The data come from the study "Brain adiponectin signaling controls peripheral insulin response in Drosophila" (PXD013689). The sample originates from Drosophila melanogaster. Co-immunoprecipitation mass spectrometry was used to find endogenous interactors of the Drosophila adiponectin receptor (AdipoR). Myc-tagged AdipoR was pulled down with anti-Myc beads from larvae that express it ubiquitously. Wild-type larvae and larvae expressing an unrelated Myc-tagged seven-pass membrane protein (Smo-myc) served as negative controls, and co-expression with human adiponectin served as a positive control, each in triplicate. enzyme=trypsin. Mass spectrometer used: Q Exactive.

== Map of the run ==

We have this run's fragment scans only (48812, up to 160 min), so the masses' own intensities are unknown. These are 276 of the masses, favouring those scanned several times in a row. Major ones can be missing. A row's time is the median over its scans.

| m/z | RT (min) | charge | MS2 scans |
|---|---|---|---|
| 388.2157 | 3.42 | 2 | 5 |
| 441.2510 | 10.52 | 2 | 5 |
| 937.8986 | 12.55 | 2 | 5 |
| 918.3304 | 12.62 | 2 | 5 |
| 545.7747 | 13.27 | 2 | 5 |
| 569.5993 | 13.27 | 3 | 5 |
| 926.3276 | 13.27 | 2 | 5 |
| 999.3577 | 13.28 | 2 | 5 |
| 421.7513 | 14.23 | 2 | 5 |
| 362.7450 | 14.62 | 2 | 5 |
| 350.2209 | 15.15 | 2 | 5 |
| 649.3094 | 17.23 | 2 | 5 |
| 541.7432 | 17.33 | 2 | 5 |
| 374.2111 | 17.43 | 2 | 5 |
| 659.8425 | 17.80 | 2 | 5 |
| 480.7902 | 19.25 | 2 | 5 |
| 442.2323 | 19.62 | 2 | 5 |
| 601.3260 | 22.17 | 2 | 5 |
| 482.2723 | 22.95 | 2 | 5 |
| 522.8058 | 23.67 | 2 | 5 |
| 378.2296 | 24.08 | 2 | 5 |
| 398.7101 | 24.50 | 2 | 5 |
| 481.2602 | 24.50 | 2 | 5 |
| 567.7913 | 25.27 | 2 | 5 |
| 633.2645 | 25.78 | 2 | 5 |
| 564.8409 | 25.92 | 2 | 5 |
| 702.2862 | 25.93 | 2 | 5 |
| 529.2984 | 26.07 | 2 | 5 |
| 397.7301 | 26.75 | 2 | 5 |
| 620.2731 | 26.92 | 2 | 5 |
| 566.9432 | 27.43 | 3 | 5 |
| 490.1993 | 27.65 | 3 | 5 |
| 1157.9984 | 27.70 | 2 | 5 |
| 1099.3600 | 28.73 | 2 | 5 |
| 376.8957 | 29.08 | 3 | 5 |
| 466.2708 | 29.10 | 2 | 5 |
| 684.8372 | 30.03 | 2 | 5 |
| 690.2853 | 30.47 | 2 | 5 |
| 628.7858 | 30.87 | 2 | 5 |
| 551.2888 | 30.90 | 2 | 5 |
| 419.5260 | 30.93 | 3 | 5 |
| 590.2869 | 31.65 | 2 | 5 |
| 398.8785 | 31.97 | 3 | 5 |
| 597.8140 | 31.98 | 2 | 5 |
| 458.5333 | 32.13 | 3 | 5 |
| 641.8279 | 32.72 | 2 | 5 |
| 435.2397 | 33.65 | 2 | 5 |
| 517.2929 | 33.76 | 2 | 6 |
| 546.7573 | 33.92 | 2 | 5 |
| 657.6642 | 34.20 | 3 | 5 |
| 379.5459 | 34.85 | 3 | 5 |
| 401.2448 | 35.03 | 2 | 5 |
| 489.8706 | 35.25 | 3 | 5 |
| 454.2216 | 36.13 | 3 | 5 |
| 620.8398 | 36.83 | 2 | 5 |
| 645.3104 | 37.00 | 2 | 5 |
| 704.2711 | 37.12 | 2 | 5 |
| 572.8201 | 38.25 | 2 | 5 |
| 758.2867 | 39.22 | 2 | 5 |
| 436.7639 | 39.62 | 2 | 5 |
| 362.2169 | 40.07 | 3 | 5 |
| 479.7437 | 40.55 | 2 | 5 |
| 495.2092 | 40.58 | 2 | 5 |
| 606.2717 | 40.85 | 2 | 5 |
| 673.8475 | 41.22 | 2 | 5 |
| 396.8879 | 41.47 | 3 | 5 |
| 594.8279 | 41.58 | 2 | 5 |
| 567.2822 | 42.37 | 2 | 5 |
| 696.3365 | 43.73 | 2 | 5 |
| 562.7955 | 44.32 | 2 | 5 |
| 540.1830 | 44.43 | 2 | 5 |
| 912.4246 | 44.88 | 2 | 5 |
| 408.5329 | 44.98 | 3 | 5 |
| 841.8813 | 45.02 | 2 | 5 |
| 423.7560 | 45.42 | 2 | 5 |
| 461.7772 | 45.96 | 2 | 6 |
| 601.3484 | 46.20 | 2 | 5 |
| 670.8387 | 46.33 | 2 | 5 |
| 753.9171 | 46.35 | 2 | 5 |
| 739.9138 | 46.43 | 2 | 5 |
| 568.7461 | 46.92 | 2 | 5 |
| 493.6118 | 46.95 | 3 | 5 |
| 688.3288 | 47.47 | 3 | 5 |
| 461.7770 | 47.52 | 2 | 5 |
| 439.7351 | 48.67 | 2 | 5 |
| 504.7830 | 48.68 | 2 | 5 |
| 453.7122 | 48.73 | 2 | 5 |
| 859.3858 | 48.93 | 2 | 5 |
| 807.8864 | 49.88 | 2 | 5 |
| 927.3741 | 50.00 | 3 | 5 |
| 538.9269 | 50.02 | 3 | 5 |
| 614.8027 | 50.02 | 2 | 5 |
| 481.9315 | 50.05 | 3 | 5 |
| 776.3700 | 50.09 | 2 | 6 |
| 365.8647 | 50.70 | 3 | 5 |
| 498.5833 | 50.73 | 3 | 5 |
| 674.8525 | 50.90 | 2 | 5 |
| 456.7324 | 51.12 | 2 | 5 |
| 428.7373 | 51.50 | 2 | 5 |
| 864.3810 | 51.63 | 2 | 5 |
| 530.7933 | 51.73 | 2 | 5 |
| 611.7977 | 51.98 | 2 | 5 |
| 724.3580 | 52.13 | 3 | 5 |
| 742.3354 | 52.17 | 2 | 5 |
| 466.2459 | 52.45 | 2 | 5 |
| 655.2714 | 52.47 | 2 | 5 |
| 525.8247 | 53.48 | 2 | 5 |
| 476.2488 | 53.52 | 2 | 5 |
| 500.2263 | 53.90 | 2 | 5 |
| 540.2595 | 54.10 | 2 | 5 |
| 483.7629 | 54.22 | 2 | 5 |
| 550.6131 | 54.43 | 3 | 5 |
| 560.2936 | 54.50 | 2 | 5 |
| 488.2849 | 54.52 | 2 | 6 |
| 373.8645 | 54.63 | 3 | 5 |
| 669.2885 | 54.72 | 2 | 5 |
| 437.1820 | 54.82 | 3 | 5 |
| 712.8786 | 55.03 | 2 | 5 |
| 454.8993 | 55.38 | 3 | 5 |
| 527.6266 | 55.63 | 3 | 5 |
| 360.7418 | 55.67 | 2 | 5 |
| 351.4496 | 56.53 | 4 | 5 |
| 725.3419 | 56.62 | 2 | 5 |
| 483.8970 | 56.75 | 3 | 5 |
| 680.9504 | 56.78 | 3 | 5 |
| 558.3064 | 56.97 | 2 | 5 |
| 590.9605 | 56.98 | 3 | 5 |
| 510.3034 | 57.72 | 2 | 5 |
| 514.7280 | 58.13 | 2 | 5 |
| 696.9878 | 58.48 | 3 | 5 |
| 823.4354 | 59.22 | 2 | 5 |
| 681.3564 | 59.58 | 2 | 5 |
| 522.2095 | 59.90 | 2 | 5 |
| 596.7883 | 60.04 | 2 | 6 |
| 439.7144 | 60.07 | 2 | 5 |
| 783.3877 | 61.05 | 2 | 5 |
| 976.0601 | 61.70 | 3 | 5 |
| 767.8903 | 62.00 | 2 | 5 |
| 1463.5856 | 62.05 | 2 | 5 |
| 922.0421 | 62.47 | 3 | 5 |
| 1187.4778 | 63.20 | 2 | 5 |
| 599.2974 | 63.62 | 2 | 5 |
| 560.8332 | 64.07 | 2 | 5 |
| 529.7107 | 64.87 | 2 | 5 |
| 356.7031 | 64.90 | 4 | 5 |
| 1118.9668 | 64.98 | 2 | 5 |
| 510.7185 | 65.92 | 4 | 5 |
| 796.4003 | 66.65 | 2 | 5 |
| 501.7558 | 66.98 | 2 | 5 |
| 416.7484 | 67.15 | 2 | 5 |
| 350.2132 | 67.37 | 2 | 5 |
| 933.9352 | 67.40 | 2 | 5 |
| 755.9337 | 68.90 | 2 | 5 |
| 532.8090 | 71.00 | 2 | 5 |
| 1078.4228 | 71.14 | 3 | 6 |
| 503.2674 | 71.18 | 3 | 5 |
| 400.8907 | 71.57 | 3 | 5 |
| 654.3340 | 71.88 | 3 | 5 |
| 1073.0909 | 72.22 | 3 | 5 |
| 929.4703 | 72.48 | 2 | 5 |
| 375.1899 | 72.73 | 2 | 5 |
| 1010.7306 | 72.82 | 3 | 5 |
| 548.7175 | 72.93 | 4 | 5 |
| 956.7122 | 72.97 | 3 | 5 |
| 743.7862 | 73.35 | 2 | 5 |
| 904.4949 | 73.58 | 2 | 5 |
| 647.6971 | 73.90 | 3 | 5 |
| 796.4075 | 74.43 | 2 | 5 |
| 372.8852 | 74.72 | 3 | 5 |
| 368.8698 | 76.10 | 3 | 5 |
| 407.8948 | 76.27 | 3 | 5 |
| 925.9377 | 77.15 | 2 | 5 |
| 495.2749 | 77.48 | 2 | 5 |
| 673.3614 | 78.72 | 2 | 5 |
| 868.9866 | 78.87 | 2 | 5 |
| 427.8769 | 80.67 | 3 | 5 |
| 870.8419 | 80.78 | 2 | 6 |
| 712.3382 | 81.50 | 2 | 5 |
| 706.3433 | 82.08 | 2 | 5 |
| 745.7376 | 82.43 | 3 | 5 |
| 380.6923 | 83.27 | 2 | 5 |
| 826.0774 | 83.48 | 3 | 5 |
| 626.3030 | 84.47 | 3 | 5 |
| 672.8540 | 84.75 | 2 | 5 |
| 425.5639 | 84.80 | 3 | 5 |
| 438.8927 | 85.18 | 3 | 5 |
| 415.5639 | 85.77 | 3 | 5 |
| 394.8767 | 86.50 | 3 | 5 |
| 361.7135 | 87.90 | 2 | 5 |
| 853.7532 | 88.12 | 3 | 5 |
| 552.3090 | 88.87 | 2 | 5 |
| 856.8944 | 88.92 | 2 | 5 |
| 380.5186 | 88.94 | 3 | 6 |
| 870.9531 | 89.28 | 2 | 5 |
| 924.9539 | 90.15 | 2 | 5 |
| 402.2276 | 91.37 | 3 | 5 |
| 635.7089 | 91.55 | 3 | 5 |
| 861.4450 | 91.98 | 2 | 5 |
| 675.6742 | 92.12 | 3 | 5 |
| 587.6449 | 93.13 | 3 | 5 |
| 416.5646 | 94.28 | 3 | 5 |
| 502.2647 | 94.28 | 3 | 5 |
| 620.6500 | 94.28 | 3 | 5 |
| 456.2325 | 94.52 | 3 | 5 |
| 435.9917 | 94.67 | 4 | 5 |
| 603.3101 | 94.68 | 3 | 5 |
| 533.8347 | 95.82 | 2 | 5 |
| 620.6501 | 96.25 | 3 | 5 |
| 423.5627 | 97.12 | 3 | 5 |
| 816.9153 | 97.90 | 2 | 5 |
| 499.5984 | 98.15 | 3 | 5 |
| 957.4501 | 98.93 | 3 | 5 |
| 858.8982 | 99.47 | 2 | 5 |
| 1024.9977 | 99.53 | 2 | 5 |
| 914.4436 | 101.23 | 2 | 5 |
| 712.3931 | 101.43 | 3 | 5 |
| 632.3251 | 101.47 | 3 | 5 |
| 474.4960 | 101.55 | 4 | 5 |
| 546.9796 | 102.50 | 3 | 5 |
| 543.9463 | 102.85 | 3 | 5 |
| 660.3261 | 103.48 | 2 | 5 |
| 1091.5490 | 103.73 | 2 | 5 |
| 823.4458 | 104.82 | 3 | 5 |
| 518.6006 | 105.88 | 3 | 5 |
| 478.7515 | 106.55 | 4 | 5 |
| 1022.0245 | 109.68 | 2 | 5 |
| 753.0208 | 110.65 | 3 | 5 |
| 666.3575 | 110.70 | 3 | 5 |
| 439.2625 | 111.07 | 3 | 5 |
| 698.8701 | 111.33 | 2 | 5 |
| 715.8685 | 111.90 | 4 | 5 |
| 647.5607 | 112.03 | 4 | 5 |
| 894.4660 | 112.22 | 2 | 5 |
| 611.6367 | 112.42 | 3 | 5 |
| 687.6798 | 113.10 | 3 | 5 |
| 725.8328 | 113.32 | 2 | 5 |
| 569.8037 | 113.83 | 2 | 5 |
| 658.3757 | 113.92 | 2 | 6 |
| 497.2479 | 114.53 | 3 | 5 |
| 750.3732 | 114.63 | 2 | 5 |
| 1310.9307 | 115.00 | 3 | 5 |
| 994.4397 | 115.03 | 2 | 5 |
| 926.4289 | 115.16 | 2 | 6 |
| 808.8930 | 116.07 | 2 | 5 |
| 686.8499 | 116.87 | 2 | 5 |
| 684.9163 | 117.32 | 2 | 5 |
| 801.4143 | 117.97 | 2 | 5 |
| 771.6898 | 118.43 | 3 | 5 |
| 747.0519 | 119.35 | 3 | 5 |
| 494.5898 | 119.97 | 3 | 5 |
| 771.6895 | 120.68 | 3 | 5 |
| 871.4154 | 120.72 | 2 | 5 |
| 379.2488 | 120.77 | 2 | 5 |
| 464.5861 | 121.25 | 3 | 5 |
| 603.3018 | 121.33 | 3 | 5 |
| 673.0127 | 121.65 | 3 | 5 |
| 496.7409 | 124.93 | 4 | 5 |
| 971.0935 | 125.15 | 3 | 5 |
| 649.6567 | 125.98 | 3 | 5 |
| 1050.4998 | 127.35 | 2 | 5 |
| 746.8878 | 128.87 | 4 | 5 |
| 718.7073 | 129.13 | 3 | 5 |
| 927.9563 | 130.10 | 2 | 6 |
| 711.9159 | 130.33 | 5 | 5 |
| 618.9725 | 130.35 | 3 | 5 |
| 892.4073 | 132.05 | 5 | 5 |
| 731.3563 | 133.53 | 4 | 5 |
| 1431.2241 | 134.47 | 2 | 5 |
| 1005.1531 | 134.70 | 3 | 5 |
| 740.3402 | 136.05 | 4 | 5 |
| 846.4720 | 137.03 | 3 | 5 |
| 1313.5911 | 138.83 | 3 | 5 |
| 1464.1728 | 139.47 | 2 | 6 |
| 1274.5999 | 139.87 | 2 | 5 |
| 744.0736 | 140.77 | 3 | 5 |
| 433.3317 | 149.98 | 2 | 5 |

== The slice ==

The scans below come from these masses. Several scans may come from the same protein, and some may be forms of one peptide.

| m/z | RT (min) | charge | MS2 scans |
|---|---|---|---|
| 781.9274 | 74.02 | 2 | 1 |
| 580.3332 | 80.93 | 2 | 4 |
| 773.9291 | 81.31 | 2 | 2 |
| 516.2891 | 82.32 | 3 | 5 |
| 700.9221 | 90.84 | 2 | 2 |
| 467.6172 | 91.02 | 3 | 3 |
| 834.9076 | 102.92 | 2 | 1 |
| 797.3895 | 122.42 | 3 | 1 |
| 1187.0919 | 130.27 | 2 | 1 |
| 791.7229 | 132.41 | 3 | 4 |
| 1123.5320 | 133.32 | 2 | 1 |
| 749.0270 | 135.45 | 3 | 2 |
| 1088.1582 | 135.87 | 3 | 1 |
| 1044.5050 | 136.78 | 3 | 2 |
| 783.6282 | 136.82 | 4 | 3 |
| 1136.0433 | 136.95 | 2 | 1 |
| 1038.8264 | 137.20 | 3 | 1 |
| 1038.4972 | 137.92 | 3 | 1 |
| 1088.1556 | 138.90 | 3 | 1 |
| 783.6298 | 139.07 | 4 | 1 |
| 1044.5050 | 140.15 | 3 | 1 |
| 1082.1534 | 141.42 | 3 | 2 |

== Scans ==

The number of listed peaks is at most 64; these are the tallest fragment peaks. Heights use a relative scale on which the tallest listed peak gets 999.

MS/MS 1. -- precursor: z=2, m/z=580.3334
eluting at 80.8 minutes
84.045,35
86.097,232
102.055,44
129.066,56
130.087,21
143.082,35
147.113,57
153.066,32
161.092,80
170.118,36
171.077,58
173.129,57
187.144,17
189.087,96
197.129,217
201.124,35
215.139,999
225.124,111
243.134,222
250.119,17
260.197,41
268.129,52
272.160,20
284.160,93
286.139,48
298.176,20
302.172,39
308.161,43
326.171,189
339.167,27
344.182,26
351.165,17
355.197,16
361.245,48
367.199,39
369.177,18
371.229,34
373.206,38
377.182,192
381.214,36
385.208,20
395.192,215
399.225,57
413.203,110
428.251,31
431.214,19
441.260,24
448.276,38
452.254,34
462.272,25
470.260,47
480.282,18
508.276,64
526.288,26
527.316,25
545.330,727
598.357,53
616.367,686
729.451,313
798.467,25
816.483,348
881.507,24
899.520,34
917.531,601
Assigned peaks: 84.045 -> E-H2O immonium, 86.097 -> L/I immonium, 102.055 -> a1, 130.087 -> y1-NH3, 147.113 -> y1, 161.092 -> internal-TS-CO, 171.077 -> internal-TS-H2O, 173.129 -> internal-SL-CO, 189.087 -> internal-TS, 201.124 -> internal-SL, 215.139 -> a2, 225.124 -> b2-H2O, 243.134 -> b2, 260.197 -> y2, 268.129 -> internal-PST-H2O, 272.160 -> internal-SLA, 284.160 -> internal-ITS-H2O, 286.139 -> internal-PST, 302.172 -> internal-ITS, 326.171 -> b3-H2O, 344.182 -> b3, 361.245 -> y3, 373.206 -> internal-TSLA, 399.225 -> internal-PSTI, 413.203 -> b4-H2O, 431.214 -> b4, 448.276 -> y4, 526.288 -> b5-H2O, 527.316 -> y5-H2O, 545.330 -> y5, 598.357 -> y6-H2O, 616.367 -> y6, 729.451 -> y7, 798.467 -> y8-H2O, 816.483 -> y8, 899.520 -> y9-H2O, 917.531 -> y9
Top candidate: EITSLAPSTIK
Confidence: high, 99%
Source protein: Actin-57B (Act57B, P53501)

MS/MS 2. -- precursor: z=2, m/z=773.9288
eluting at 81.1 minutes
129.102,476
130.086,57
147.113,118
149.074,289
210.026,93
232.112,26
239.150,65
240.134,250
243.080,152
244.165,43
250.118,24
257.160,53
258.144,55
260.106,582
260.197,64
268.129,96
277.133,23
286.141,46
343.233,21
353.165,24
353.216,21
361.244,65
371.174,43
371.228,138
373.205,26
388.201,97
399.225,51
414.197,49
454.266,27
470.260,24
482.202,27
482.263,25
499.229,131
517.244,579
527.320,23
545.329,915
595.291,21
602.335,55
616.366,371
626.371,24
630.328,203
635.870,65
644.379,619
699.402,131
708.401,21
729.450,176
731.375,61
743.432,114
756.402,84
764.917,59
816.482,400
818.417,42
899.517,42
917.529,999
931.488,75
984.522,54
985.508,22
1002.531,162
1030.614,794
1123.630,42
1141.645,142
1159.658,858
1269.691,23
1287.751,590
Against scan 1, this peptide measures about 387.19 Da heavier. Shared peaks include that scan's y1, y2, y3, y5, y6, y7, y8 and y9. Moved by the same mass: scan 1's b2 to 630.328 (b5 here), b3 to 731.375 (b6 here).
Assigned peaks: 129.102 -> y1-H2O, 130.086 -> y1-NH3, 147.113 -> y1, 232.112 -> a2, 240.134 -> internal-KE-H2O, 243.080 -> b2-NH3, 257.160 -> internal-QK, 258.144 -> internal-KE, 260.106 -> b2, 260.197 -> y2, 268.129 -> internal-PST-H2O, 286.141 -> internal-PST, 343.233 -> y3-H2O, 353.216 -> internal-KEI-H2O, 361.244 -> y3, 371.174 -> b3-NH3, 371.228 -> internal-KEI, 373.205 -> internal-TSLA, 388.201 -> b3, 399.225 -> internal-PSTI, 499.229 -> b4-H2O, 517.244 -> b4, 527.320 -> y5-H2O, 545.329 -> y5, 602.335 -> a5, 616.366 -> y6, 630.328 -> b5, 635.870 -> y12-NH3(2+), 644.379 -> y12(2+), 699.402 -> y13-H2O(2+), 708.401 -> y13(2+), 729.450 -> y7, 731.375 -> b6, 764.917 -> precursor-H2O(2+), 816.482 -> y8, 899.517 -> y9-H2O, 917.529 -> y9, 931.488 -> b8, 984.522 -> b9-H2O, 985.508 -> b9-NH3, 1002.531 -> b9, 1030.614 -> y10, 1141.645 -> y11-H2O, 1159.658 -> y11, 1287.751 -> y12
Top candidate: MQKEITSLAPSTIK
Confidence: high, 99%
Source protein: Actin-57B (Act57B, P53501)

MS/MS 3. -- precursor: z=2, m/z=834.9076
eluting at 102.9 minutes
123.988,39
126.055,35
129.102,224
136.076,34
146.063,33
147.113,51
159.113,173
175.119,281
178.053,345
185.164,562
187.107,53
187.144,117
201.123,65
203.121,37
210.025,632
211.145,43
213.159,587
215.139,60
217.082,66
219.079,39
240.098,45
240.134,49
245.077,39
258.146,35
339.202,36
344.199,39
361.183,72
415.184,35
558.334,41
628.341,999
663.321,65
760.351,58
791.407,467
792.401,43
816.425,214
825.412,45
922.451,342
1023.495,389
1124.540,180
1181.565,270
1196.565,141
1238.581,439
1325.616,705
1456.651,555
Assigned peaks: 136.076 -> Y immonium, 175.119 -> y1, 185.164 -> a2, 213.159 -> b2, 219.079 -> internal-MS, 339.202 -> internal-PGIA, 344.199 -> b3, 361.183 -> y3, 628.341 -> y6, 663.321 -> y13(2+), 791.407 -> y7, 922.451 -> y8, 1023.495 -> y9, 1124.540 -> y10, 1181.565 -> y11, 1238.581 -> y12, 1325.616 -> y13, 1456.651 -> y14
Top candidate: IVMSGGTTMYPGIADR
Confidence: high, 99%
Source protein: Actin-57B (Act57B, P53501) (or a close relative)

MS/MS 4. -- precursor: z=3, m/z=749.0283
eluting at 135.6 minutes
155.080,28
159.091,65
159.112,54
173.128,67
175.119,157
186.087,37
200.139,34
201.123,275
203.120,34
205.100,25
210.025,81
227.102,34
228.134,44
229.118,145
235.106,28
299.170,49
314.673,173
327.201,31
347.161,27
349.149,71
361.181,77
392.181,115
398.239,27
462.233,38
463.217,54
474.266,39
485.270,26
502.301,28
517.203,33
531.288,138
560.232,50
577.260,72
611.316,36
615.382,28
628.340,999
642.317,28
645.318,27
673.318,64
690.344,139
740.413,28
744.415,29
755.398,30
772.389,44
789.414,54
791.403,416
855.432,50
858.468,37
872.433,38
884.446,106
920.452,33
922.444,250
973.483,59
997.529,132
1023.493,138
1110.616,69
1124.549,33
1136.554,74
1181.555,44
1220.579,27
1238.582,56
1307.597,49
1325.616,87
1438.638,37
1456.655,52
Compared with scan 3, this peptide measures about 576.26 Da heavier. Shared peaks include scan 3's y6, y7, y8, y9, y11, y12, y13 and y14. Shifted by that mass: that scan's b2 to 789.414 (b7 here), b3 to 920.452 (b8 here).
Assigned peaks: 155.080 -> internal-PG, 175.119 -> y1, 186.087 -> internal-AN, 200.139 -> internal-NI-CO, 201.123 -> a2, 228.134 -> internal-NI, 229.118 -> b2, 235.106 -> internal-YA, 299.170 -> internal-ANI, 314.673 -> y6(2+), 327.201 -> internal-NIV, 349.149 -> internal-YAN, 361.181 -> y3, 392.181 -> b3, 398.239 -> internal-ANIV, 462.233 -> internal-LYAN, 463.217 -> b4, 474.266 -> y4, 531.288 -> y5, 560.232 -> b5-NH3, 577.260 -> b5, 611.316 -> y6-NH3, 628.340 -> y6, 673.318 -> b6-NH3, 690.344 -> b6, 772.389 -> b7-NH3, 789.414 -> b7, 791.403 -> y7, 920.452 -> b8, 922.444 -> y8, 1023.493 -> y9, 1181.555 -> y11, 1220.579 -> y12-H2O, 1238.582 -> y12, 1307.597 -> y13-H2O, 1325.616 -> y13, 1438.638 -> y14-H2O, 1456.655 -> y14
Top candidate: DLYANIVMSGGTTMYPGIADR
Confidence: high, 99%
Source protein: Actin-57B (Act57B, P53501) (or a close relative)

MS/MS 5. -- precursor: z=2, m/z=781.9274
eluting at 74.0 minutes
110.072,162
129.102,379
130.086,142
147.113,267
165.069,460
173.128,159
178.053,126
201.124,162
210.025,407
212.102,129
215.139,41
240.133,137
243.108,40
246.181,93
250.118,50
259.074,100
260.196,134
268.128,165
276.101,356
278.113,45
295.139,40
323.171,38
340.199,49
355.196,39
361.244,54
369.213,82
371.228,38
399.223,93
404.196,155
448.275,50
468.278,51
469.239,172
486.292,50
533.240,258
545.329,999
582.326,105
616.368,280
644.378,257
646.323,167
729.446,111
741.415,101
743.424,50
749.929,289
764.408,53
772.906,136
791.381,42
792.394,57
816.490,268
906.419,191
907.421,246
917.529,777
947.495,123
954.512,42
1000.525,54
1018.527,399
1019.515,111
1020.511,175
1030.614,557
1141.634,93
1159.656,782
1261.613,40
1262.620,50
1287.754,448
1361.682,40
Relative to scan 2, the neutral mass is about 16.00 Da heavier. Shared peaks include scan 2's y6, y7, y8, y9, y10, y11, y12 and y12(2+). Moved by the same mass: scan 2's b2 to 276.101, b3 to 404.196, b4 to 533.240, b5 to 646.323, b8 to 947.495.
Assigned peaks: 129.102 -> y1-H2O, 130.086 -> y1-NH3, 147.113 -> y1, 173.128 -> internal-SL-CO, 201.124 -> internal-SL, 212.102 -> b2-CH4SO, 215.139 -> internal-IT, 259.074 -> b2-NH3, 260.196 -> y2, 276.101 -> b2, 340.199 -> b3-CH4SO, 361.244 -> y3, 369.213 -> internal-SLAP, 371.228 -> internal-KEI, 399.223 -> internal-PSTI, 404.196 -> b3, 448.275 -> y4, 469.239 -> b4-CH4SO, 533.240 -> b4, 545.329 -> y5, 582.326 -> b5-CH4SO, 616.368 -> y6, 644.378 -> y12(2+), 646.323 -> b5, 729.446 -> y7, 749.929 -> precursor-CH4SO(2+), 816.490 -> y8, 917.529 -> y9, 947.495 -> b8, 1000.525 -> b9-H2O, 1018.527 -> b9, 1030.614 -> y10, 1141.634 -> y11-H2O, 1159.656 -> y11, 1287.754 -> y12
Top candidate: M[+15.9949]QKEITSLAPSTIK
Confidence: high, 99%
Source protein: Actin-57B (Act57B, P53501)

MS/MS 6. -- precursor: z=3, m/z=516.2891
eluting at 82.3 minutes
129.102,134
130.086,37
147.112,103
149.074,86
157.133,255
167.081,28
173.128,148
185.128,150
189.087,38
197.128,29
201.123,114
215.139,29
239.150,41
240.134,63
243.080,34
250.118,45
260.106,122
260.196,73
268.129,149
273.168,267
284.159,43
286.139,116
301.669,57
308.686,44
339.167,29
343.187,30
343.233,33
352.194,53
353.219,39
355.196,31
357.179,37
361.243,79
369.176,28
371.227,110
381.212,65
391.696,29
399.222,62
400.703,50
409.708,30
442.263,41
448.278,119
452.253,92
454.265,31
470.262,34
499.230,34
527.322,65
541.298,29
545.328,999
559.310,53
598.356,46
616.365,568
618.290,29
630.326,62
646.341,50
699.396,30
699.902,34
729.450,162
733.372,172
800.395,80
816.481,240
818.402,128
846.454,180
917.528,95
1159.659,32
The same neutral mass as scan 2, in a different charge state. The peaks in common include that scan's y2, y3, y5, y6, y7, y8, y9 and y11.
Assigned peaks: 129.102 -> y1-H2O, 130.086 -> y1-NH3, 147.112 -> y1, 157.133 -> internal-LA-CO, 173.128 -> internal-SL-CO, 185.128 -> internal-LA, 189.087 -> internal-TS, 197.128 -> internal-IT-H2O, 201.123 -> internal-SL, 215.139 -> internal-IT, 243.080 -> b2-NH3, 250.118 -> b4-H2O(2+), 260.106 -> b2, 260.196 -> y2, 268.129 -> internal-PST-H2O, 273.168 -> y5(2+), 286.139 -> internal-PST, 308.686 -> y6(2+), 343.233 -> y3-H2O, 353.219 -> internal-KEI-H2O, 357.179 -> internal-APST, 361.243 -> y3, 371.227 -> internal-KEI, 399.222 -> internal-PSTI, 400.703 -> b7-H2O(2+), 409.708 -> b7(2+), 448.278 -> y4, 499.230 -> b4-H2O, 527.322 -> y5-H2O, 545.328 -> y5, 598.356 -> y6-H2O, 616.365 -> y6, 630.326 -> b5, 699.396 -> y13-H2O(2+), 699.902 -> y13-H2O(2+) 13C, 729.450 -> y7, 800.395 -> b7-H2O, 816.481 -> y8, 818.402 -> b7, 917.528 -> y9, 1159.659 -> y11
Top candidate: MQKEITSLAPSTIK
Confidence: high, 99%
Source protein: Actin-57B (Act57B, P53501)

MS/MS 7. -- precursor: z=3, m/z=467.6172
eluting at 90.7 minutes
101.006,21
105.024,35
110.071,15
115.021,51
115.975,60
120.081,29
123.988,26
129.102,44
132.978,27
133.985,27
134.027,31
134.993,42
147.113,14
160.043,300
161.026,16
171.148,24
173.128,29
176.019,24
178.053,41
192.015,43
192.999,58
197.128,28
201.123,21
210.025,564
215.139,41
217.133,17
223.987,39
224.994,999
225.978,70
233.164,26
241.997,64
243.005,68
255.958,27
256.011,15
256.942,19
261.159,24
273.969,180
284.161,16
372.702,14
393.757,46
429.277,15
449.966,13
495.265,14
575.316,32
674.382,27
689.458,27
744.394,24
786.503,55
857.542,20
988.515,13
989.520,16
Compared with scan 1, this peptide measures about 241.18 Da heavier. Shared peaks include scan 1's y1. Moved by the same mass: scan 1's y4 to 689.458 (y6 here), y5 to 786.503 (y7 here), y6 to 857.542 (y8 here).
Assigned peaks: 129.102 -> y1-H2O, 147.113 -> y1, 215.139 -> a2, 393.757 -> y7(2+), 429.277 -> y8(2+), 689.458 -> y6, 786.503 -> y7, 857.542 -> y8
Top candidate: EITSLAPSTIKIK
Confidence: fairly high, 90%
Source protein: Actin-57B (Act57B, P53501)

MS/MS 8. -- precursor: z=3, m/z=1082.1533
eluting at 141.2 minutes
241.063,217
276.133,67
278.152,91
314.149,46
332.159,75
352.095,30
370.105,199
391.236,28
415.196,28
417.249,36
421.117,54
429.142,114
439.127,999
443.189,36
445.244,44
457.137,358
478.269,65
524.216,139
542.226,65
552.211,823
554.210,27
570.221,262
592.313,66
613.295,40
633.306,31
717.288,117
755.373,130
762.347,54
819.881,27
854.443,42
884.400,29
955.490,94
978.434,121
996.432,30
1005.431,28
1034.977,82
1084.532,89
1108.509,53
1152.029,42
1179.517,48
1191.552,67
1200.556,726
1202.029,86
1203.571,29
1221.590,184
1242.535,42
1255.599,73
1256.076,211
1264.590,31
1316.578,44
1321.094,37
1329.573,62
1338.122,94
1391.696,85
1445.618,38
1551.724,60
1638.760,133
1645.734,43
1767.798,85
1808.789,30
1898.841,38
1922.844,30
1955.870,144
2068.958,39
Assigned peaks: 241.063 -> b2, 276.133 -> internal-FQ, 278.152 -> y2, 314.149 -> internal-PSF-H2O, 332.159 -> internal-PSF, 352.095 -> b3-H2O, 370.105 -> b3, 391.236 -> y3, 429.142 -> a4, 439.127 -> b4-H2O, 445.244 -> internal-PSFL, 457.137 -> b4, 478.269 -> y4, 542.226 -> a5, 552.211 -> b5-H2O, 570.221 -> b5, 592.313 -> y5, 633.306 -> internal-PSFLGM, 717.288 -> b6, 755.373 -> y6, 819.881 -> y14(2+), 854.443 -> y7, 884.400 -> y15(2+), 955.490 -> y8, 978.434 -> y17(2+), 1034.977 -> y18(2+), 1084.532 -> y9, 1108.509 -> y19(2+), 1152.029 -> y20(2+), 1191.552 -> y21-H2O(2+), 1200.556 -> y21(2+), 1203.571 -> y10-H2O, 1221.590 -> y10, 1256.076 -> y22-NH3(2+), 1264.590 -> y22(2+), 1329.573 -> b12-NH3, 1338.122 -> y23(2+), 1391.696 -> y12, 1551.724 -> y13, 1638.760 -> y14, 1767.798 -> y15, 1898.841 -> y16, 1955.870 -> y17, 2068.958 -> y18
Top candidate: C[+39.9949]PESLFQPSFLGMESC[+57.0215]GIHETVYNSIMK
Confidence: medium, 75%
Lower-ranked matches: other - very low, 25%
Source protein: Actin-57B (Act57B, P53501) (or a close relative), if the peptide is right

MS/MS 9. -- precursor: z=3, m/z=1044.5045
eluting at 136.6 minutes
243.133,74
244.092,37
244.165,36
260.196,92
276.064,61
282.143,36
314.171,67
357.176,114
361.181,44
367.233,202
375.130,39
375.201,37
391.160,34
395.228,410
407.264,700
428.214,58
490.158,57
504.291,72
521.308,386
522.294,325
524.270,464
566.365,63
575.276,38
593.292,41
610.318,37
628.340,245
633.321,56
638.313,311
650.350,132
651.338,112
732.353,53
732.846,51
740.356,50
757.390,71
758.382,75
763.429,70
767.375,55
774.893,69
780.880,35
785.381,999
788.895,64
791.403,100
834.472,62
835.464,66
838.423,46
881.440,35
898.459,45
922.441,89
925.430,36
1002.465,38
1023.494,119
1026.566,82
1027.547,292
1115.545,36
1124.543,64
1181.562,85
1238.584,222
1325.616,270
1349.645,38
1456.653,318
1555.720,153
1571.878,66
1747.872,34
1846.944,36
Against scan 4, this peptide measures about 886.43 Da heavier. Recurring here: that scan's y6, y7, y8, y9, y11, y12, y13 and y14. Shifted by that mass: scan 4's b2 to 1115.545 (b9 here), b4 to 1349.645 (b11 here).
Assigned peaks: 276.064 -> b2, 357.176 -> internal-GIAD, 361.181 -> y3, 375.130 -> b3, 490.158 -> b4, 628.340 -> y6, 732.353 -> b12(2+), 788.895 -> b13(2+), 791.403 -> y7, 838.423 -> b14(2+), 922.441 -> y8, 1002.465 -> b8, 1023.494 -> y9, 1115.545 -> b9, 1124.543 -> y10, 1181.562 -> y11, 1238.584 -> y12, 1325.616 -> y13, 1349.645 -> b11, 1456.653 -> y14, 1555.720 -> y15
Top candidate: C[+57.0215]DVDIRKDLYANIVMSGGTTMYPGIADR
Confidence: high, 99%
Source protein: Actin-57B (Act57B, P53501) (or a close relative)

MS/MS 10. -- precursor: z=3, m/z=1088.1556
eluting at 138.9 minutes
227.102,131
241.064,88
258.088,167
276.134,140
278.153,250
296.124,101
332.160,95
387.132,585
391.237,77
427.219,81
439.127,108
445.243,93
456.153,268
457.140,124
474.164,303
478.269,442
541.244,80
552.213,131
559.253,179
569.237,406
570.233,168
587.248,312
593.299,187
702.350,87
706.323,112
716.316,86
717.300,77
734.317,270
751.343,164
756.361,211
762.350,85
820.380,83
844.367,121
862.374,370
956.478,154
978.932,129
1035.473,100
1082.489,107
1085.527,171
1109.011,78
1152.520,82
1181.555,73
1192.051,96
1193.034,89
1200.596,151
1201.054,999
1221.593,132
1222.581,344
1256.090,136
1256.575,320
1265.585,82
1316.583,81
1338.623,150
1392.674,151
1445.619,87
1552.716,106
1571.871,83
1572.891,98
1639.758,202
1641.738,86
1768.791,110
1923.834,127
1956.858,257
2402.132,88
Assigned peaks: 227.102 -> internal-PE, 258.088 -> b2, 276.134 -> internal-FQ, 278.153 -> y2, 332.160 -> internal-PSF, 387.132 -> b3, 391.237 -> y3, 427.219 -> internal-PESL, 445.243 -> internal-PSFL, 456.153 -> b4-H2O, 474.164 -> b4, 478.269 -> y4, 559.253 -> a5, 569.237 -> b5-H2O, 587.248 -> b5, 593.299 -> y5, 702.350 -> internal-PESLFQ, 706.323 -> a6, 716.316 -> b6-H2O, 734.317 -> b6, 756.361 -> y6, 820.380 -> y14(2+), 844.367 -> b7-H2O, 862.374 -> b7, 956.478 -> y8, 978.932 -> y17(2+), 1035.473 -> y18(2+), 1082.489 -> precursor-NH3(3+), 1085.527 -> y9, 1109.011 -> y19(2+), 1152.520 -> y20(2+), 1192.051 -> y21-H2O(2+), 1201.054 -> y21(2+), 1222.581 -> y10, 1256.090 -> y22-H2O(2+), 1256.575 -> y22-NH3(2+), 1338.623 -> y23(2+), 1392.674 -> y12, 1552.716 -> y13, 1639.758 -> y14, 1768.791 -> y15, 1956.858 -> y17
Top candidate: C[+57.0215]PESLFQPSFLGMESC[+57.0215]GIHETVYN[+0.9840]SIMK
Confidence: high, 99%
Source protein: Actin-57B (Act57B, P53501) (or a close relative)

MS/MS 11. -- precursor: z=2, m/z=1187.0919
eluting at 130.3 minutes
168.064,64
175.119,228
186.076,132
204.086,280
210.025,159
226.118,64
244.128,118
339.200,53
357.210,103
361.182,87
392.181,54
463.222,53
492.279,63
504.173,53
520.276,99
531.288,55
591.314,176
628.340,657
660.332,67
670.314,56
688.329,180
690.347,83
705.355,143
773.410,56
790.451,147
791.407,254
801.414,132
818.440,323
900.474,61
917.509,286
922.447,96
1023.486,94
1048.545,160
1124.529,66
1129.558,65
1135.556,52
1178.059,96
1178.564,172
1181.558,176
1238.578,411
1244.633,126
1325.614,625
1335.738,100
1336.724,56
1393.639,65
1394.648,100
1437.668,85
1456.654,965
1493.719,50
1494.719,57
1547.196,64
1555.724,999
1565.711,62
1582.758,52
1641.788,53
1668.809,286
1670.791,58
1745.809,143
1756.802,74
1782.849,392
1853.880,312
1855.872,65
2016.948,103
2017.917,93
Compared with scan 4, the neutral mass is about 128.11 Da heavier. The peaks in common include that scan's y6, y7, y8, y9, y11, y12, y13 and y14. Moved by the same mass: that scan's b3 to 520.276 (b4 here), b4 to 591.314 (b5 here), b5 to 705.355 (b6 here), b6 to 818.440 (b7 here), b7 to 917.509 (b8 here).
Assigned peaks: 175.119 -> y1, 226.118 -> b2-H2O, 244.128 -> b2, 339.200 -> b3-H2O, 357.210 -> b3, 361.182 -> y3, 392.181 -> internal-DLY, 463.222 -> internal-DLYA, 492.279 -> a4, 520.276 -> b4, 531.288 -> y5, 591.314 -> b5, 628.340 -> y6, 688.329 -> b6-NH3, 705.355 -> b6, 791.407 -> y7, 801.414 -> b7-NH3, 818.440 -> b7, 900.474 -> b8-NH3, 917.509 -> b8, 922.447 -> y8, 1023.486 -> y9, 1048.545 -> b9, 1124.529 -> y10, 1178.564 -> precursor-NH3(2+), 1181.558 -> y11, 1238.578 -> y12, 1325.614 -> y13, 1456.654 -> y14, 1555.724 -> y15, 1582.758 -> b15, 1668.809 -> y16, 1745.809 -> b16, 1782.849 -> y17, 1853.880 -> y18, 2016.948 -> y19
Top candidate: KDLYANIVMSGGTTMYPGIADR
Confidence: fairly high, 90%
Source protein: Actin-57B (Act57B, P53501) (or a close relative)

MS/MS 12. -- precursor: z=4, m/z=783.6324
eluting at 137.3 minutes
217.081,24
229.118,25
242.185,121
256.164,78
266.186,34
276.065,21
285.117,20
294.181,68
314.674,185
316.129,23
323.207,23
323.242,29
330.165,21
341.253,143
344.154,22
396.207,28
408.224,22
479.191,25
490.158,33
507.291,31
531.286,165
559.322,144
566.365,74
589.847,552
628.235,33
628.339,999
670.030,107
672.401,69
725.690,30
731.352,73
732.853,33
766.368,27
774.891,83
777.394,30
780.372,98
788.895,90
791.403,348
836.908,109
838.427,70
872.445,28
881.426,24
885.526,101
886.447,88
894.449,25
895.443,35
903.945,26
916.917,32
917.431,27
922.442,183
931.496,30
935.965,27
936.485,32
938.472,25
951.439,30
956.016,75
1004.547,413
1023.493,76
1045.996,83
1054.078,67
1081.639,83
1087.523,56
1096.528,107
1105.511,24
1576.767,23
The same neutral mass as scan 9, in a different charge state. Shared peaks include that scan's b2, b4, b13(2+), b14(2+), y6, y7, y8 and y9.
Assigned peaks: 229.118 -> internal-DI, 276.065 -> b2, 314.674 -> y6(2+), 344.154 -> y3-NH3, 396.207 -> y7(2+), 490.158 -> b4, 531.286 -> y5, 628.339 -> y6, 780.372 -> b13-NH3(2+), 788.895 -> b13(2+), 791.403 -> y7, 838.427 -> b14(2+), 903.945 -> b15(2+), 922.442 -> y8, 1023.493 -> y9, 1045.996 -> b19-H2O(2+), 1096.528 -> b20-H2O(2+), 1576.767 -> b13
Top candidate: C[+57.0215]DVDIRKDLYANIVMSGGTTMYPGIADR
Confidence: fairly high, 90%
Source protein: Actin-57B (Act57B, P53501) (or a close relative)

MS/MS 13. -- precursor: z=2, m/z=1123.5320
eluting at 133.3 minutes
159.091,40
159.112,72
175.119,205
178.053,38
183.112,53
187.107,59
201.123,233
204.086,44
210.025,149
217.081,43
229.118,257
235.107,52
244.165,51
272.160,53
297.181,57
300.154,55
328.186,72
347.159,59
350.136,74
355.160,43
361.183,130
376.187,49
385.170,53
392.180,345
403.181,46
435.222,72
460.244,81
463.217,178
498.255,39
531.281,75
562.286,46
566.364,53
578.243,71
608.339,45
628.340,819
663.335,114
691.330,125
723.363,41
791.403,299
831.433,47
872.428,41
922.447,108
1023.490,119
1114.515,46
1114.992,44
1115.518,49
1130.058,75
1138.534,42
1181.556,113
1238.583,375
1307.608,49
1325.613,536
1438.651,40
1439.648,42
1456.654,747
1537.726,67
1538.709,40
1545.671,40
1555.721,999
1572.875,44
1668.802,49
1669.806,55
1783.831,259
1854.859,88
Compared with scan 4, the neutral mass is about 0.99 Da heavier. The peaks in common include that scan's y6, y7, y8, y9, y11, y12, y13 and y14. Moved by the same mass: that scan's b5 to 578.243, b6 to 691.330.
Assigned peaks: 175.119 -> y1, 201.123 -> a2, 229.118 -> b2, 235.107 -> internal-YA, 300.154 -> internal-AN[+0.9840]I, 328.186 -> internal-N[+0.9840]IV, 350.136 -> internal-YAN[+0.9840], 361.183 -> y3, 392.180 -> b3, 435.222 -> a4, 463.217 -> b4, 578.243 -> b5, 628.340 -> y6, 663.335 -> a6, 691.330 -> b6, 791.403 -> y7, 922.447 -> y8, 1023.490 -> y9, 1114.515 -> precursor-H2O(2+), 1181.556 -> y11, 1238.583 -> y12, 1325.613 -> y13, 1456.654 -> y14, 1555.721 -> y15, 1668.802 -> y16, 1669.806 -> y16 13C, 1783.831 -> y17, 1854.859 -> y18
Top candidate: DLYAN[+0.9840]IVMSGGTTMYPGIADR
Confidence: high, 99%
Source protein: Actin-57B (Act57B, P53501) (or a close relative)

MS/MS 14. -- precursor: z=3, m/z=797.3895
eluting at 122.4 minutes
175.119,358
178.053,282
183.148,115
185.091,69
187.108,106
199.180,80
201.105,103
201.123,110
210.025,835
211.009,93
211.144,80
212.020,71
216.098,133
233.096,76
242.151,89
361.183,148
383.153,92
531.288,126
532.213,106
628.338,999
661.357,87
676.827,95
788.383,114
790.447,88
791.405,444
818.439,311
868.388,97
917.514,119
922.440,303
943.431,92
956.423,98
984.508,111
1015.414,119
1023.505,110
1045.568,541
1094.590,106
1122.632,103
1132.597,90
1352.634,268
Assigned peaks: 175.119 -> y1, 216.098 -> internal-GGT, 242.151 -> internal-GIA, 361.183 -> y3, 531.288 -> y5, 628.338 -> y6, 790.447 -> a7, 791.405 -> y7, 818.439 -> b7, 917.514 -> b8, 922.440 -> y8
Top candidate: KDLYANIVM[+15.9949]SGGTTMYPGIADR as its M+1 isotope
Confidence: fairly high, 90%
Source protein: Actin-57B (Act57B, P53501) (or a close relative)

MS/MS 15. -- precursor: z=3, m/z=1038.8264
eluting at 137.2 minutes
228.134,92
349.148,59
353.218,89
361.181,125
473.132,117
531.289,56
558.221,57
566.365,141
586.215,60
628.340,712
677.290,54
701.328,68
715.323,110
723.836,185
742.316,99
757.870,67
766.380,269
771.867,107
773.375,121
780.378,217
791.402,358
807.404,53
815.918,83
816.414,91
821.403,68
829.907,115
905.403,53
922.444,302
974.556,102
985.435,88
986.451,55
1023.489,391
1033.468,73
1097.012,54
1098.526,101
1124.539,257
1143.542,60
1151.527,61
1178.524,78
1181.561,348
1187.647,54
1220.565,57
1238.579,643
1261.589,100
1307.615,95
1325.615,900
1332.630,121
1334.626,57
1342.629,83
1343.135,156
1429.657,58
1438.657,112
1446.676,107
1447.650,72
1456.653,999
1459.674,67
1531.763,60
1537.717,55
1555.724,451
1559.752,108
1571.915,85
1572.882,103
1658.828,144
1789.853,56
Against scan 9, this peptide measures about 17.03 Da lighter. The peaks in common include that scan's y8, y9, y10, y11, y12, y13, y14 and y15. Moved by the same mass, divided by the ion's charge: that scan's b4 to 473.132, b8 to 985.435, b9 to 1098.526, b11 to 1332.630, b12(2+) to 723.836.
Assigned peaks: 228.134 -> internal-NI, 349.148 -> internal-YAN, 361.181 -> y3, 473.132 -> b4, 531.289 -> y5, 558.221 -> a5, 586.215 -> b5, 628.340 -> y6, 715.323 -> b12-NH3(2+), 723.836 -> b12(2+), 742.316 -> b6, 771.867 -> b13-NH3(2+), 780.378 -> b13(2+), 791.402 -> y7, 821.403 -> b14-NH3(2+), 829.907 -> b14(2+), 922.444 -> y8, 985.435 -> b8, 1023.489 -> y9, 1097.012 -> b20(2+), 1098.526 -> b9, 1124.539 -> y10, 1181.561 -> y11, 1220.565 -> y12-H2O, 1238.579 -> y12, 1261.589 -> b10, 1307.615 -> y13-H2O, 1325.615 -> y13, 1332.630 -> b11, 1438.657 -> y14-H2O, 1446.676 -> b12, 1456.653 -> y14, 1531.763 -> a13, 1537.717 -> y15-H2O, 1555.724 -> y15, 1559.752 -> b13, 1658.828 -> b14, 1789.853 -> b15
Top candidate: C[+39.9949]DVDIRKDLYANIVMSGGTTMYPGIADR
Confidence: medium, 70%
Lower-ranked matches: other - very low, 30%
Source protein: Actin-57B (Act57B, P53501) (or a close relative), if the peptide is right

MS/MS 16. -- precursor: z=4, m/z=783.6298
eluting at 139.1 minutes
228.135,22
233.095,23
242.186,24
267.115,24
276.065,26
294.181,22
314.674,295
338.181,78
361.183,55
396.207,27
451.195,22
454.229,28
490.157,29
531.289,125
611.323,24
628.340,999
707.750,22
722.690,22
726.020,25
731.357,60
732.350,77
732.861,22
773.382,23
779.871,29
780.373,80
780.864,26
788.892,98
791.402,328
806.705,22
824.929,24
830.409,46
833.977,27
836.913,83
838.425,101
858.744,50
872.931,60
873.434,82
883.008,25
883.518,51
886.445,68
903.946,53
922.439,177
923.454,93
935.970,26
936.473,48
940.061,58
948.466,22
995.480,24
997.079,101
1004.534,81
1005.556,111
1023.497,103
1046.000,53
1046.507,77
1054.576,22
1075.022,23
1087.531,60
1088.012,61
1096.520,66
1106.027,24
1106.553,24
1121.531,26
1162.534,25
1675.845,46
The same neutral mass as scan 9, in a different charge state, but 2 min later. Recurring here: scan 9's b12(2+), b13(2+), b14(2+), y3, y6, y7, y8 and y9.
Assigned peaks: 228.135 -> internal-NI, 233.095 -> internal-TM, 276.065 -> b2, 314.674 -> y6(2+), 361.183 -> y3, 396.207 -> y7(2+), 454.229 -> internal-PGIAD, 490.157 -> b4, 531.289 -> y5, 628.340 -> y6, 732.350 -> b12(2+), 780.373 -> b13-NH3(2+), 788.892 -> b13(2+), 791.402 -> y7, 838.425 -> b14(2+), 903.946 -> b15(2+), 922.439 -> y8, 995.480 -> b18-H2O(2+), 1023.497 -> y9, 1046.000 -> b19-H2O(2+), 1046.507 -> b19-H2O(2+) 13C, 1096.520 -> b20-H2O(2+), 1162.534 -> b21-NH3(2+), 1675.845 -> b14
Top candidate: C[+57.0215]DVDIRKDLYANIVMSGGTTMYPGIADR
Confidence: fairly high, 90%
Source protein: Actin-57B (Act57B, P53501) (or a close relative)

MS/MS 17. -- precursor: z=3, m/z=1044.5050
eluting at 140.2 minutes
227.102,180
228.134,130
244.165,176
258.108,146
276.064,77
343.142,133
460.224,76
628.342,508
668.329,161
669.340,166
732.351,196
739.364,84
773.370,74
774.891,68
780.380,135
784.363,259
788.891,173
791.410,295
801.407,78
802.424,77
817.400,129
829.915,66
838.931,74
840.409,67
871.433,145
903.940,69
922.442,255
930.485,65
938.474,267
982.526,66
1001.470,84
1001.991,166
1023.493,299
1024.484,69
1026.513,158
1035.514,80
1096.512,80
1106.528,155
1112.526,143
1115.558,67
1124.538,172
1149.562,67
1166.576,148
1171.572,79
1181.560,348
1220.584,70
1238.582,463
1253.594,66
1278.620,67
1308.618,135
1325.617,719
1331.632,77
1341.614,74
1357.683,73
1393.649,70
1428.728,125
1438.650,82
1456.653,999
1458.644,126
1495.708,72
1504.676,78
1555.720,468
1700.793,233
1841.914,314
Same precursor as scan 9, but 4 min later. Shared peaks include scan 9's y8, y9, y10, y11, y12, y13, y14 and y15.
Assigned peaks: 228.134 -> internal-NI, 276.064 -> b2, 628.342 -> y6, 732.351 -> b12(2+), 780.380 -> b13-NH3(2+), 788.891 -> b13(2+), 791.410 -> y7, 829.915 -> b14-NH3(2+), 903.940 -> b15(2+), 922.442 -> y8, 1023.493 -> y9, 1106.528 -> y10-H2O, 1115.558 -> b9, 1124.538 -> y10, 1181.560 -> y11, 1220.584 -> y12-H2O, 1238.582 -> y12, 1278.620 -> b10, 1325.617 -> y13, 1331.632 -> b11-H2O, 1428.728 -> y26(2+), 1438.650 -> y14-H2O, 1456.653 -> y14, 1555.720 -> y15
Top candidate: C[+57.0215]DVDIRKDLYANIVMSGGTTMYPGIADR
Confidence: high, 99%
Source protein: Actin-57B (Act57B, P53501) (or a close relative)

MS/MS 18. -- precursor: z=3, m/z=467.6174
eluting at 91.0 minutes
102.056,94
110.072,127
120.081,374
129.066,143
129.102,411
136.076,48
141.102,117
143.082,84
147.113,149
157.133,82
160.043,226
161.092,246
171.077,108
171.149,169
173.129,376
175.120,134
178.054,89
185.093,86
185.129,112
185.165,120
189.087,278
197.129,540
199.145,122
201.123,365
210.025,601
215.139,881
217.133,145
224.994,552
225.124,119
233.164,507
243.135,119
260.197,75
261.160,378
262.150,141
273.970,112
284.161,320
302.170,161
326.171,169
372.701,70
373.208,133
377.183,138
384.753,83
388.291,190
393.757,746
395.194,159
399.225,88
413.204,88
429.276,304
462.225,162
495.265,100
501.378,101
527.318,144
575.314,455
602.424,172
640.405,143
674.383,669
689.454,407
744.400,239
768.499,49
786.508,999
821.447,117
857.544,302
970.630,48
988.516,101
Same precursor as scan 7 and at about the same time. Recurring here: scan 7's y1, y6, y7, y7(2+), y8 and y8(2+).
Assigned peaks: 102.056 -> a1, 129.102 -> y1-H2O, 147.113 -> y1, 215.139 -> a2, 225.124 -> b2-H2O, 243.135 -> b2, 260.197 -> y2, 284.161 -> internal-ITS-H2O, 302.170 -> internal-ITS, 326.171 -> b3-H2O, 373.208 -> internal-TSLA, 384.753 -> y7-H2O(2+), 388.291 -> y3, 393.757 -> y7(2+), 399.225 -> internal-PSTI, 413.204 -> b4-H2O, 429.276 -> y8(2+), 501.378 -> y4, 527.318 -> internal-PSTIK, 602.424 -> y5, 640.405 -> internal-PSTIKI, 689.454 -> y6, 768.499 -> y7-H2O, 786.508 -> y7, 857.544 -> y8, 970.630 -> y9
Top candidate: EITSLAPSTIKIK
Confidence: high, 99%
Source protein: Actin-57B (Act57B, P53501)

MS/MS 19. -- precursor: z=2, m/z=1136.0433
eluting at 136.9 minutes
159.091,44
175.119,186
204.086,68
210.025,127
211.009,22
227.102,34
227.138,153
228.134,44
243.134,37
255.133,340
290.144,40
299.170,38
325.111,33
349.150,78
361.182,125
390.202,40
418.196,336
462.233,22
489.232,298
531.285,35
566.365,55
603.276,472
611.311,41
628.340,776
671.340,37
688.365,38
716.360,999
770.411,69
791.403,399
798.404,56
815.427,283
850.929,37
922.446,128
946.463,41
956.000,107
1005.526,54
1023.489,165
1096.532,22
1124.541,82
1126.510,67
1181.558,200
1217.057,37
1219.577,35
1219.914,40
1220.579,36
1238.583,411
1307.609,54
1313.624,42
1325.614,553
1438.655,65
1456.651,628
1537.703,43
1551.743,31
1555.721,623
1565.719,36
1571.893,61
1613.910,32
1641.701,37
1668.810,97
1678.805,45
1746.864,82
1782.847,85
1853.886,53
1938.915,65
Relative to scan 4, the neutral mass is about 26.01 Da heavier. The peaks in common include scan 4's y6, y7, y8, y9, y11, y12, y13 and y14. Moved by the same mass: that scan's b2 to 255.133, b3 to 418.196, b4 to 489.232, b5 to 603.276, b6 to 716.360.
Assigned peaks: 175.119 -> y1, 227.138 -> a2, 228.134 -> internal-NI, 255.133 -> b2, 290.144 -> y2, 299.170 -> internal-ANI, 349.150 -> internal-YAN, 361.182 -> y3, 390.202 -> a3, 418.196 -> b3, 462.233 -> internal-LYAN, 489.232 -> b4, 531.285 -> y5, 603.276 -> b5, 611.311 -> y6-NH3, 628.340 -> y6, 688.365 -> a6, 716.360 -> b6, 791.403 -> y7, 798.404 -> b7-NH3, 815.427 -> b7, 922.446 -> y8, 946.463 -> b8, 1023.489 -> y9, 1124.541 -> y10, 1181.558 -> y11, 1220.579 -> y12-H2O, 1238.583 -> y12, 1307.609 -> y13-H2O, 1325.614 -> y13, 1456.651 -> y14, 1537.703 -> y15-H2O, 1555.721 -> y15, 1668.810 -> y16, 1782.847 -> y17, 1853.886 -> y18
Top candidate: [+26.0157]-DLYANIVMSGGTTMYPGIADR
Confidence: fairly high, 90%
Source protein: Actin-57B (Act57B, P53501) (or a close relative)

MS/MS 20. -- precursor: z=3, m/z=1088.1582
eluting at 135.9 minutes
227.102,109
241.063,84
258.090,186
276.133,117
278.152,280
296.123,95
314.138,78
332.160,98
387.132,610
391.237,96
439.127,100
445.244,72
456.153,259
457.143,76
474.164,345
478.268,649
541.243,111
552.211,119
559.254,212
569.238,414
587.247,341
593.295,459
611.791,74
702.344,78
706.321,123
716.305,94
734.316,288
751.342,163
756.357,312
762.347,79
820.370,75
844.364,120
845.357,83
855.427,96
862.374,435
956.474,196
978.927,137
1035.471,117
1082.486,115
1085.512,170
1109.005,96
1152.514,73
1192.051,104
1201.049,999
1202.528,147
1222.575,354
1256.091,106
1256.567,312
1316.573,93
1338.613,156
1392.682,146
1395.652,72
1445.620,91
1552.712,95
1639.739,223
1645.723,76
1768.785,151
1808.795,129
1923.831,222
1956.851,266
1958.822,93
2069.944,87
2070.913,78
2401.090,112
The same precursor as scan 10, but 3 min earlier. Recurring here: scan 10's y15, y17, y17(2+), y18(2+), y19(2+), y20(2+), y21(2+) and y23(2+).
Assigned peaks: 227.102 -> internal-PE, 258.090 -> b2, 276.133 -> internal-FQ, 278.152 -> y2, 332.160 -> internal-PSF, 387.132 -> b3, 391.237 -> y3, 445.244 -> internal-PSFL, 456.153 -> b4-H2O, 474.164 -> b4, 478.268 -> y4, 559.254 -> a5, 569.238 -> b5-H2O, 587.247 -> b5, 593.295 -> y5, 611.791 -> y10(2+), 702.344 -> internal-PESLFQ, 706.321 -> a6, 716.305 -> b6-H2O, 734.316 -> b6, 756.357 -> y6, 820.370 -> y14(2+), 844.364 -> b7-H2O, 855.427 -> y7, 862.374 -> b7, 956.474 -> y8, 978.927 -> y17(2+), 1035.471 -> y18(2+), 1082.486 -> precursor-NH3(3+), 1085.512 -> y9, 1109.005 -> y19(2+), 1152.514 -> y20(2+), 1201.049 -> y21(2+), 1222.575 -> y10, 1256.567 -> y22-NH3(2+), 1338.613 -> y23(2+), 1392.682 -> y12, 1552.712 -> y13, 1639.739 -> y14, 1768.785 -> y15, 1956.851 -> y17, 2069.944 -> y18, 2401.090 -> y21
Top candidate: C[+57.0215]PESLFQPSFLGMESC[+57.0215]GIHETVYN[+0.9840]SIMK
Confidence: high, 99%
Source protein: Actin-57B (Act57B, P53501) (or a close relative)

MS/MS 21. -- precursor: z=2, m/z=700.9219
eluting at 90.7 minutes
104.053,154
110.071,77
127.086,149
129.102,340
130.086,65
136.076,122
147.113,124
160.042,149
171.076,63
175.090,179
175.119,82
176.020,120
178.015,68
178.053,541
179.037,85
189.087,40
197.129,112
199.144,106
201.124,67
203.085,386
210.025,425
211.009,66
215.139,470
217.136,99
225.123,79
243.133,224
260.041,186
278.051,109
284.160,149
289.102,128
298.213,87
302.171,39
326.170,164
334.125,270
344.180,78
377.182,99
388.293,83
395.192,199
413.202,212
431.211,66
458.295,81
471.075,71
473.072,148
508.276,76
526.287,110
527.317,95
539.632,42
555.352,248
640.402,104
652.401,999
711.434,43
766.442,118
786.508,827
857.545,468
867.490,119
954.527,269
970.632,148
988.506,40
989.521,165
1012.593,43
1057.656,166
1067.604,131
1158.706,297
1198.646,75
Same neutral mass as scan 7, at another charge and at about the same time. Recurring here: that scan's y1, y7 and y8.
Assigned peaks: 129.102 -> y1-H2O, 130.086 -> y1-NH3, 147.113 -> y1, 215.139 -> a2, 225.123 -> b2-H2O, 243.133 -> b2, 284.160 -> internal-ITS-H2O, 302.171 -> internal-ITS, 326.170 -> b3-H2O, 344.180 -> b3, 388.293 -> y3, 413.202 -> b4-H2O, 431.211 -> b4, 526.287 -> b5-H2O, 527.317 -> internal-PSTIK, 640.402 -> internal-PSTIKI, 786.508 -> y7, 857.545 -> y8, 970.632 -> y9, 1057.656 -> y10, 1158.706 -> y11
Top candidate: EITSLAPSTIKIK
Confidence: high, 99%
Source protein: Actin-57B (Act57B, P53501)
Likely co-fragmented peptide: AMMLSTNPPPITK, 2+, precursor 700.87. Ions: 203.085 -> b2, 334.125 -> b3, 458.295 -> y4, 555.352 -> y5, 652.401 -> y6, 766.442 -> y7, 867.490 -> y8, 954.527 -> y9, 1067.604 -> y10, 1198.646 -> y11

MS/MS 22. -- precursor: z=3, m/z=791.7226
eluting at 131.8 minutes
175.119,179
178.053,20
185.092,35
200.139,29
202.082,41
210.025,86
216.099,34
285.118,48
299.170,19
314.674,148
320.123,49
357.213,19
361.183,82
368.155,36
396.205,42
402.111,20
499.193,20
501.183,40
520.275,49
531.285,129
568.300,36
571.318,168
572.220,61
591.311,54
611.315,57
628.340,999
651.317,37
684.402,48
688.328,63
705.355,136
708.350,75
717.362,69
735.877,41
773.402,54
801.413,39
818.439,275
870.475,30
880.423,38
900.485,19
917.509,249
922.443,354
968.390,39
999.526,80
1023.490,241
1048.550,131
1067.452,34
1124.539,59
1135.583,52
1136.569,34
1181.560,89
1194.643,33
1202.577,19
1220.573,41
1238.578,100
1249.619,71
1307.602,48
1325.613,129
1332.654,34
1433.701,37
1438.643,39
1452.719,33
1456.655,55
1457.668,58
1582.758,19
The same neutral mass as scan 11, in a different charge state, but 2 min later. Shared peaks include scan 11's y6, y8, y9, y10, y11, y12, y13 and y14.
Assigned peaks: 175.119 -> y1, 202.082 -> internal-SGG, 216.099 -> internal-GGT, 299.170 -> internal-ANI, 314.674 -> y6(2+), 357.213 -> b3, 361.183 -> y3, 396.205 -> y7(2+), 520.275 -> b4, 531.285 -> y5, 591.311 -> b5, 611.315 -> y6-NH3, 628.340 -> y6, 688.328 -> b6-NH3, 705.355 -> b6, 717.362 -> b14-H2O(2+), 801.413 -> b7-NH3, 818.439 -> b7, 900.485 -> b8-NH3, 917.509 -> b8, 922.443 -> y8, 1023.490 -> y9, 1048.550 -> b9, 1124.539 -> y10, 1135.583 -> b10, 1181.560 -> y11, 1220.573 -> y12-H2O, 1238.578 -> y12, 1249.619 -> b12, 1307.602 -> y13-H2O, 1325.613 -> y13, 1332.654 -> b13-H2O, 1433.701 -> b14-H2O, 1438.643 -> y14-H2O, 1456.655 -> y14, 1457.668 -> y14 13C, 1582.758 -> b15
Top candidate: KDLYANIVMSGGTTMYPGIADR
Confidence: high, 99%
Source protein: Actin-57B (Act57B, P53501) (or a close relative)

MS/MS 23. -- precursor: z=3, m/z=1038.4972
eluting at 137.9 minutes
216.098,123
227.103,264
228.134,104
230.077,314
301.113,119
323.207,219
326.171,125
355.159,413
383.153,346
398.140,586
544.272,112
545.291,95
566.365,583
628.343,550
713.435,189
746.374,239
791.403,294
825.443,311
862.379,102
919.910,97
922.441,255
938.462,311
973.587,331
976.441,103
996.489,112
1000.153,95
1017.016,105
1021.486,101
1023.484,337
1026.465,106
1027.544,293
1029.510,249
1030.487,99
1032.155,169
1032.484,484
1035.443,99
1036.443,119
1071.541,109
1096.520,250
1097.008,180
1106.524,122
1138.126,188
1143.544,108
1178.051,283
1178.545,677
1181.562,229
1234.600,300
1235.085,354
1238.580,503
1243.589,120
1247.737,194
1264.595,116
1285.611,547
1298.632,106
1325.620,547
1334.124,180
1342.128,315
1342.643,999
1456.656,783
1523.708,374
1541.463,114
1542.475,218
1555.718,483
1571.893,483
Assigned peaks: 216.098 -> internal-GGT, 628.343 -> y6, 791.403 -> y7, 922.441 -> y8, 938.462 -> b16(2+), 1023.484 -> y9, 1032.484 -> precursor-H2O(3+), 1096.520 -> b20(2+), 1106.524 -> y10-H2O, 1181.562 -> y11, 1235.085 -> b22-NH3(2+), 1238.580 -> y12, 1243.589 -> b22(2+), 1325.620 -> y13, 1456.656 -> y14, 1555.718 -> y15
Top candidate: C[+57.0215]D[-18.0106]VDIRKDLYANIVMSGGTTMYPGIADR
Confidence: very low, 10%
Lower-ranked matches: C[+57.0215]DVD[-18.0106]IRKDLYANIVMSGGTTMYPGIADR - very low, 10%; C[+57.0215]DVDIRKD[-18.0106]LYANIVMSGGTTMYPGIADR - very low, 10%; other - medium, 70%
The fragments leave the site open.
Source protein: Actin-57B (Act57B, P53501) (or a close relative), if the peptide is right

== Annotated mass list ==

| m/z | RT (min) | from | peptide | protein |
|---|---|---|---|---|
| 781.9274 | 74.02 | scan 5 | M[+15.9949]QKEITSLAPSTIK | Act57B |
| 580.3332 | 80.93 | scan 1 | EITSLAPSTIK | Act57B |
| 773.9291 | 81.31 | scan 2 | MQKEITSLAPSTIK | Act57B |
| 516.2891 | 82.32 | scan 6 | MQKEITSLAPSTIK | Act57B |
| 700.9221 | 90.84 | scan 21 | EITSLAPSTIKIK | Act57B |
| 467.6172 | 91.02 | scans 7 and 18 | EITSLAPSTIKIK | Act57B |
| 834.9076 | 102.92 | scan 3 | IVMSGGTTMYPGIADR | Act57B (or a close relative) |
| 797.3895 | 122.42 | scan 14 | KDLYANIVM[+15.9949]SGGTTMYPGIADR as its M+1 isotope | Act57B (or a close relative) |
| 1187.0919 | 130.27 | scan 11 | KDLYANIVMSGGTTMYPGIADR | Act57B (or a close relative) |
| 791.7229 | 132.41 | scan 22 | KDLYANIVMSGGTTMYPGIADR | Act57B (or a close relative) |
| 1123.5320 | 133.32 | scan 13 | DLYAN[+0.9840]IVMSGGTTMYPGIADR | Act57B (or a close relative) |
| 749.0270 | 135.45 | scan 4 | DLYANIVMSGGTTMYPGIADR | Act57B (or a close relative) |
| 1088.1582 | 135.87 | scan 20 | C[+57.0215]PESLFQPSFLGMESC[+57.0215]GIHETVYN[+0.9840]SIMK | Act57B (or a close relative) |
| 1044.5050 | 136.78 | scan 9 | C[+57.0215]DVDIRKDLYANIVMSGGTTMYPGIADR | Act57B (or a close relative) |
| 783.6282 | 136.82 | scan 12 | C[+57.0215]DVDIRKDLYANIVMSGGTTMYPGIADR | Act57B (or a close relative) |
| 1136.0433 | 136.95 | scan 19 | [+26.0157]-DLYANIVMSGGTTMYPGIADR | Act57B (or a close relative) |
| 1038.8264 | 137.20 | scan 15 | C[+39.9949]DVDIRKDLYANIVMSGGTTMYPGIADR (uncertain) | Act57B (or a close relative), if the peptide is right |
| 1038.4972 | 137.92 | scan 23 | C[+57.0215]D[-18.0106]VDIRKDLYANIVMSGGTTMYPGIADR (only a guess) | Act57B (or a close relative), if the peptide is right |
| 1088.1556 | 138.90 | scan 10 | C[+57.0215]PESLFQPSFLGMESC[+57.0215]GIHETVYN[+0.9840]SIMK | Act57B (or a close relative) |
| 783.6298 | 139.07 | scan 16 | C[+57.0215]DVDIRKDLYANIVMSGGTTMYPGIADR | Act57B (or a close relative) |
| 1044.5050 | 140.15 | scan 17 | C[+57.0215]DVDIRKDLYANIVMSGGTTMYPGIADR | Act57B (or a close relative) |
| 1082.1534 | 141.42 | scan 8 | C[+39.9949]PESLFQPSFLGMESC[+57.0215]GIHETVYNSIMK (uncertain) | Act57B (or a close relative), if the peptide is right |

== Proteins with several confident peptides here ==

- Scans 1, 2, 3, 4, 5, 6, 7, 9, 10, 11, 12, 13, 14, 16, 17, 18, 19, 20, 21 and 22: 8 peptides of Actin-57B (Act57B, P53501). These scans cover residues 258-329 of its 376 residues. 5 of the peptides could also come from a close relative. Scans 8, 15 and 23 may belong here too.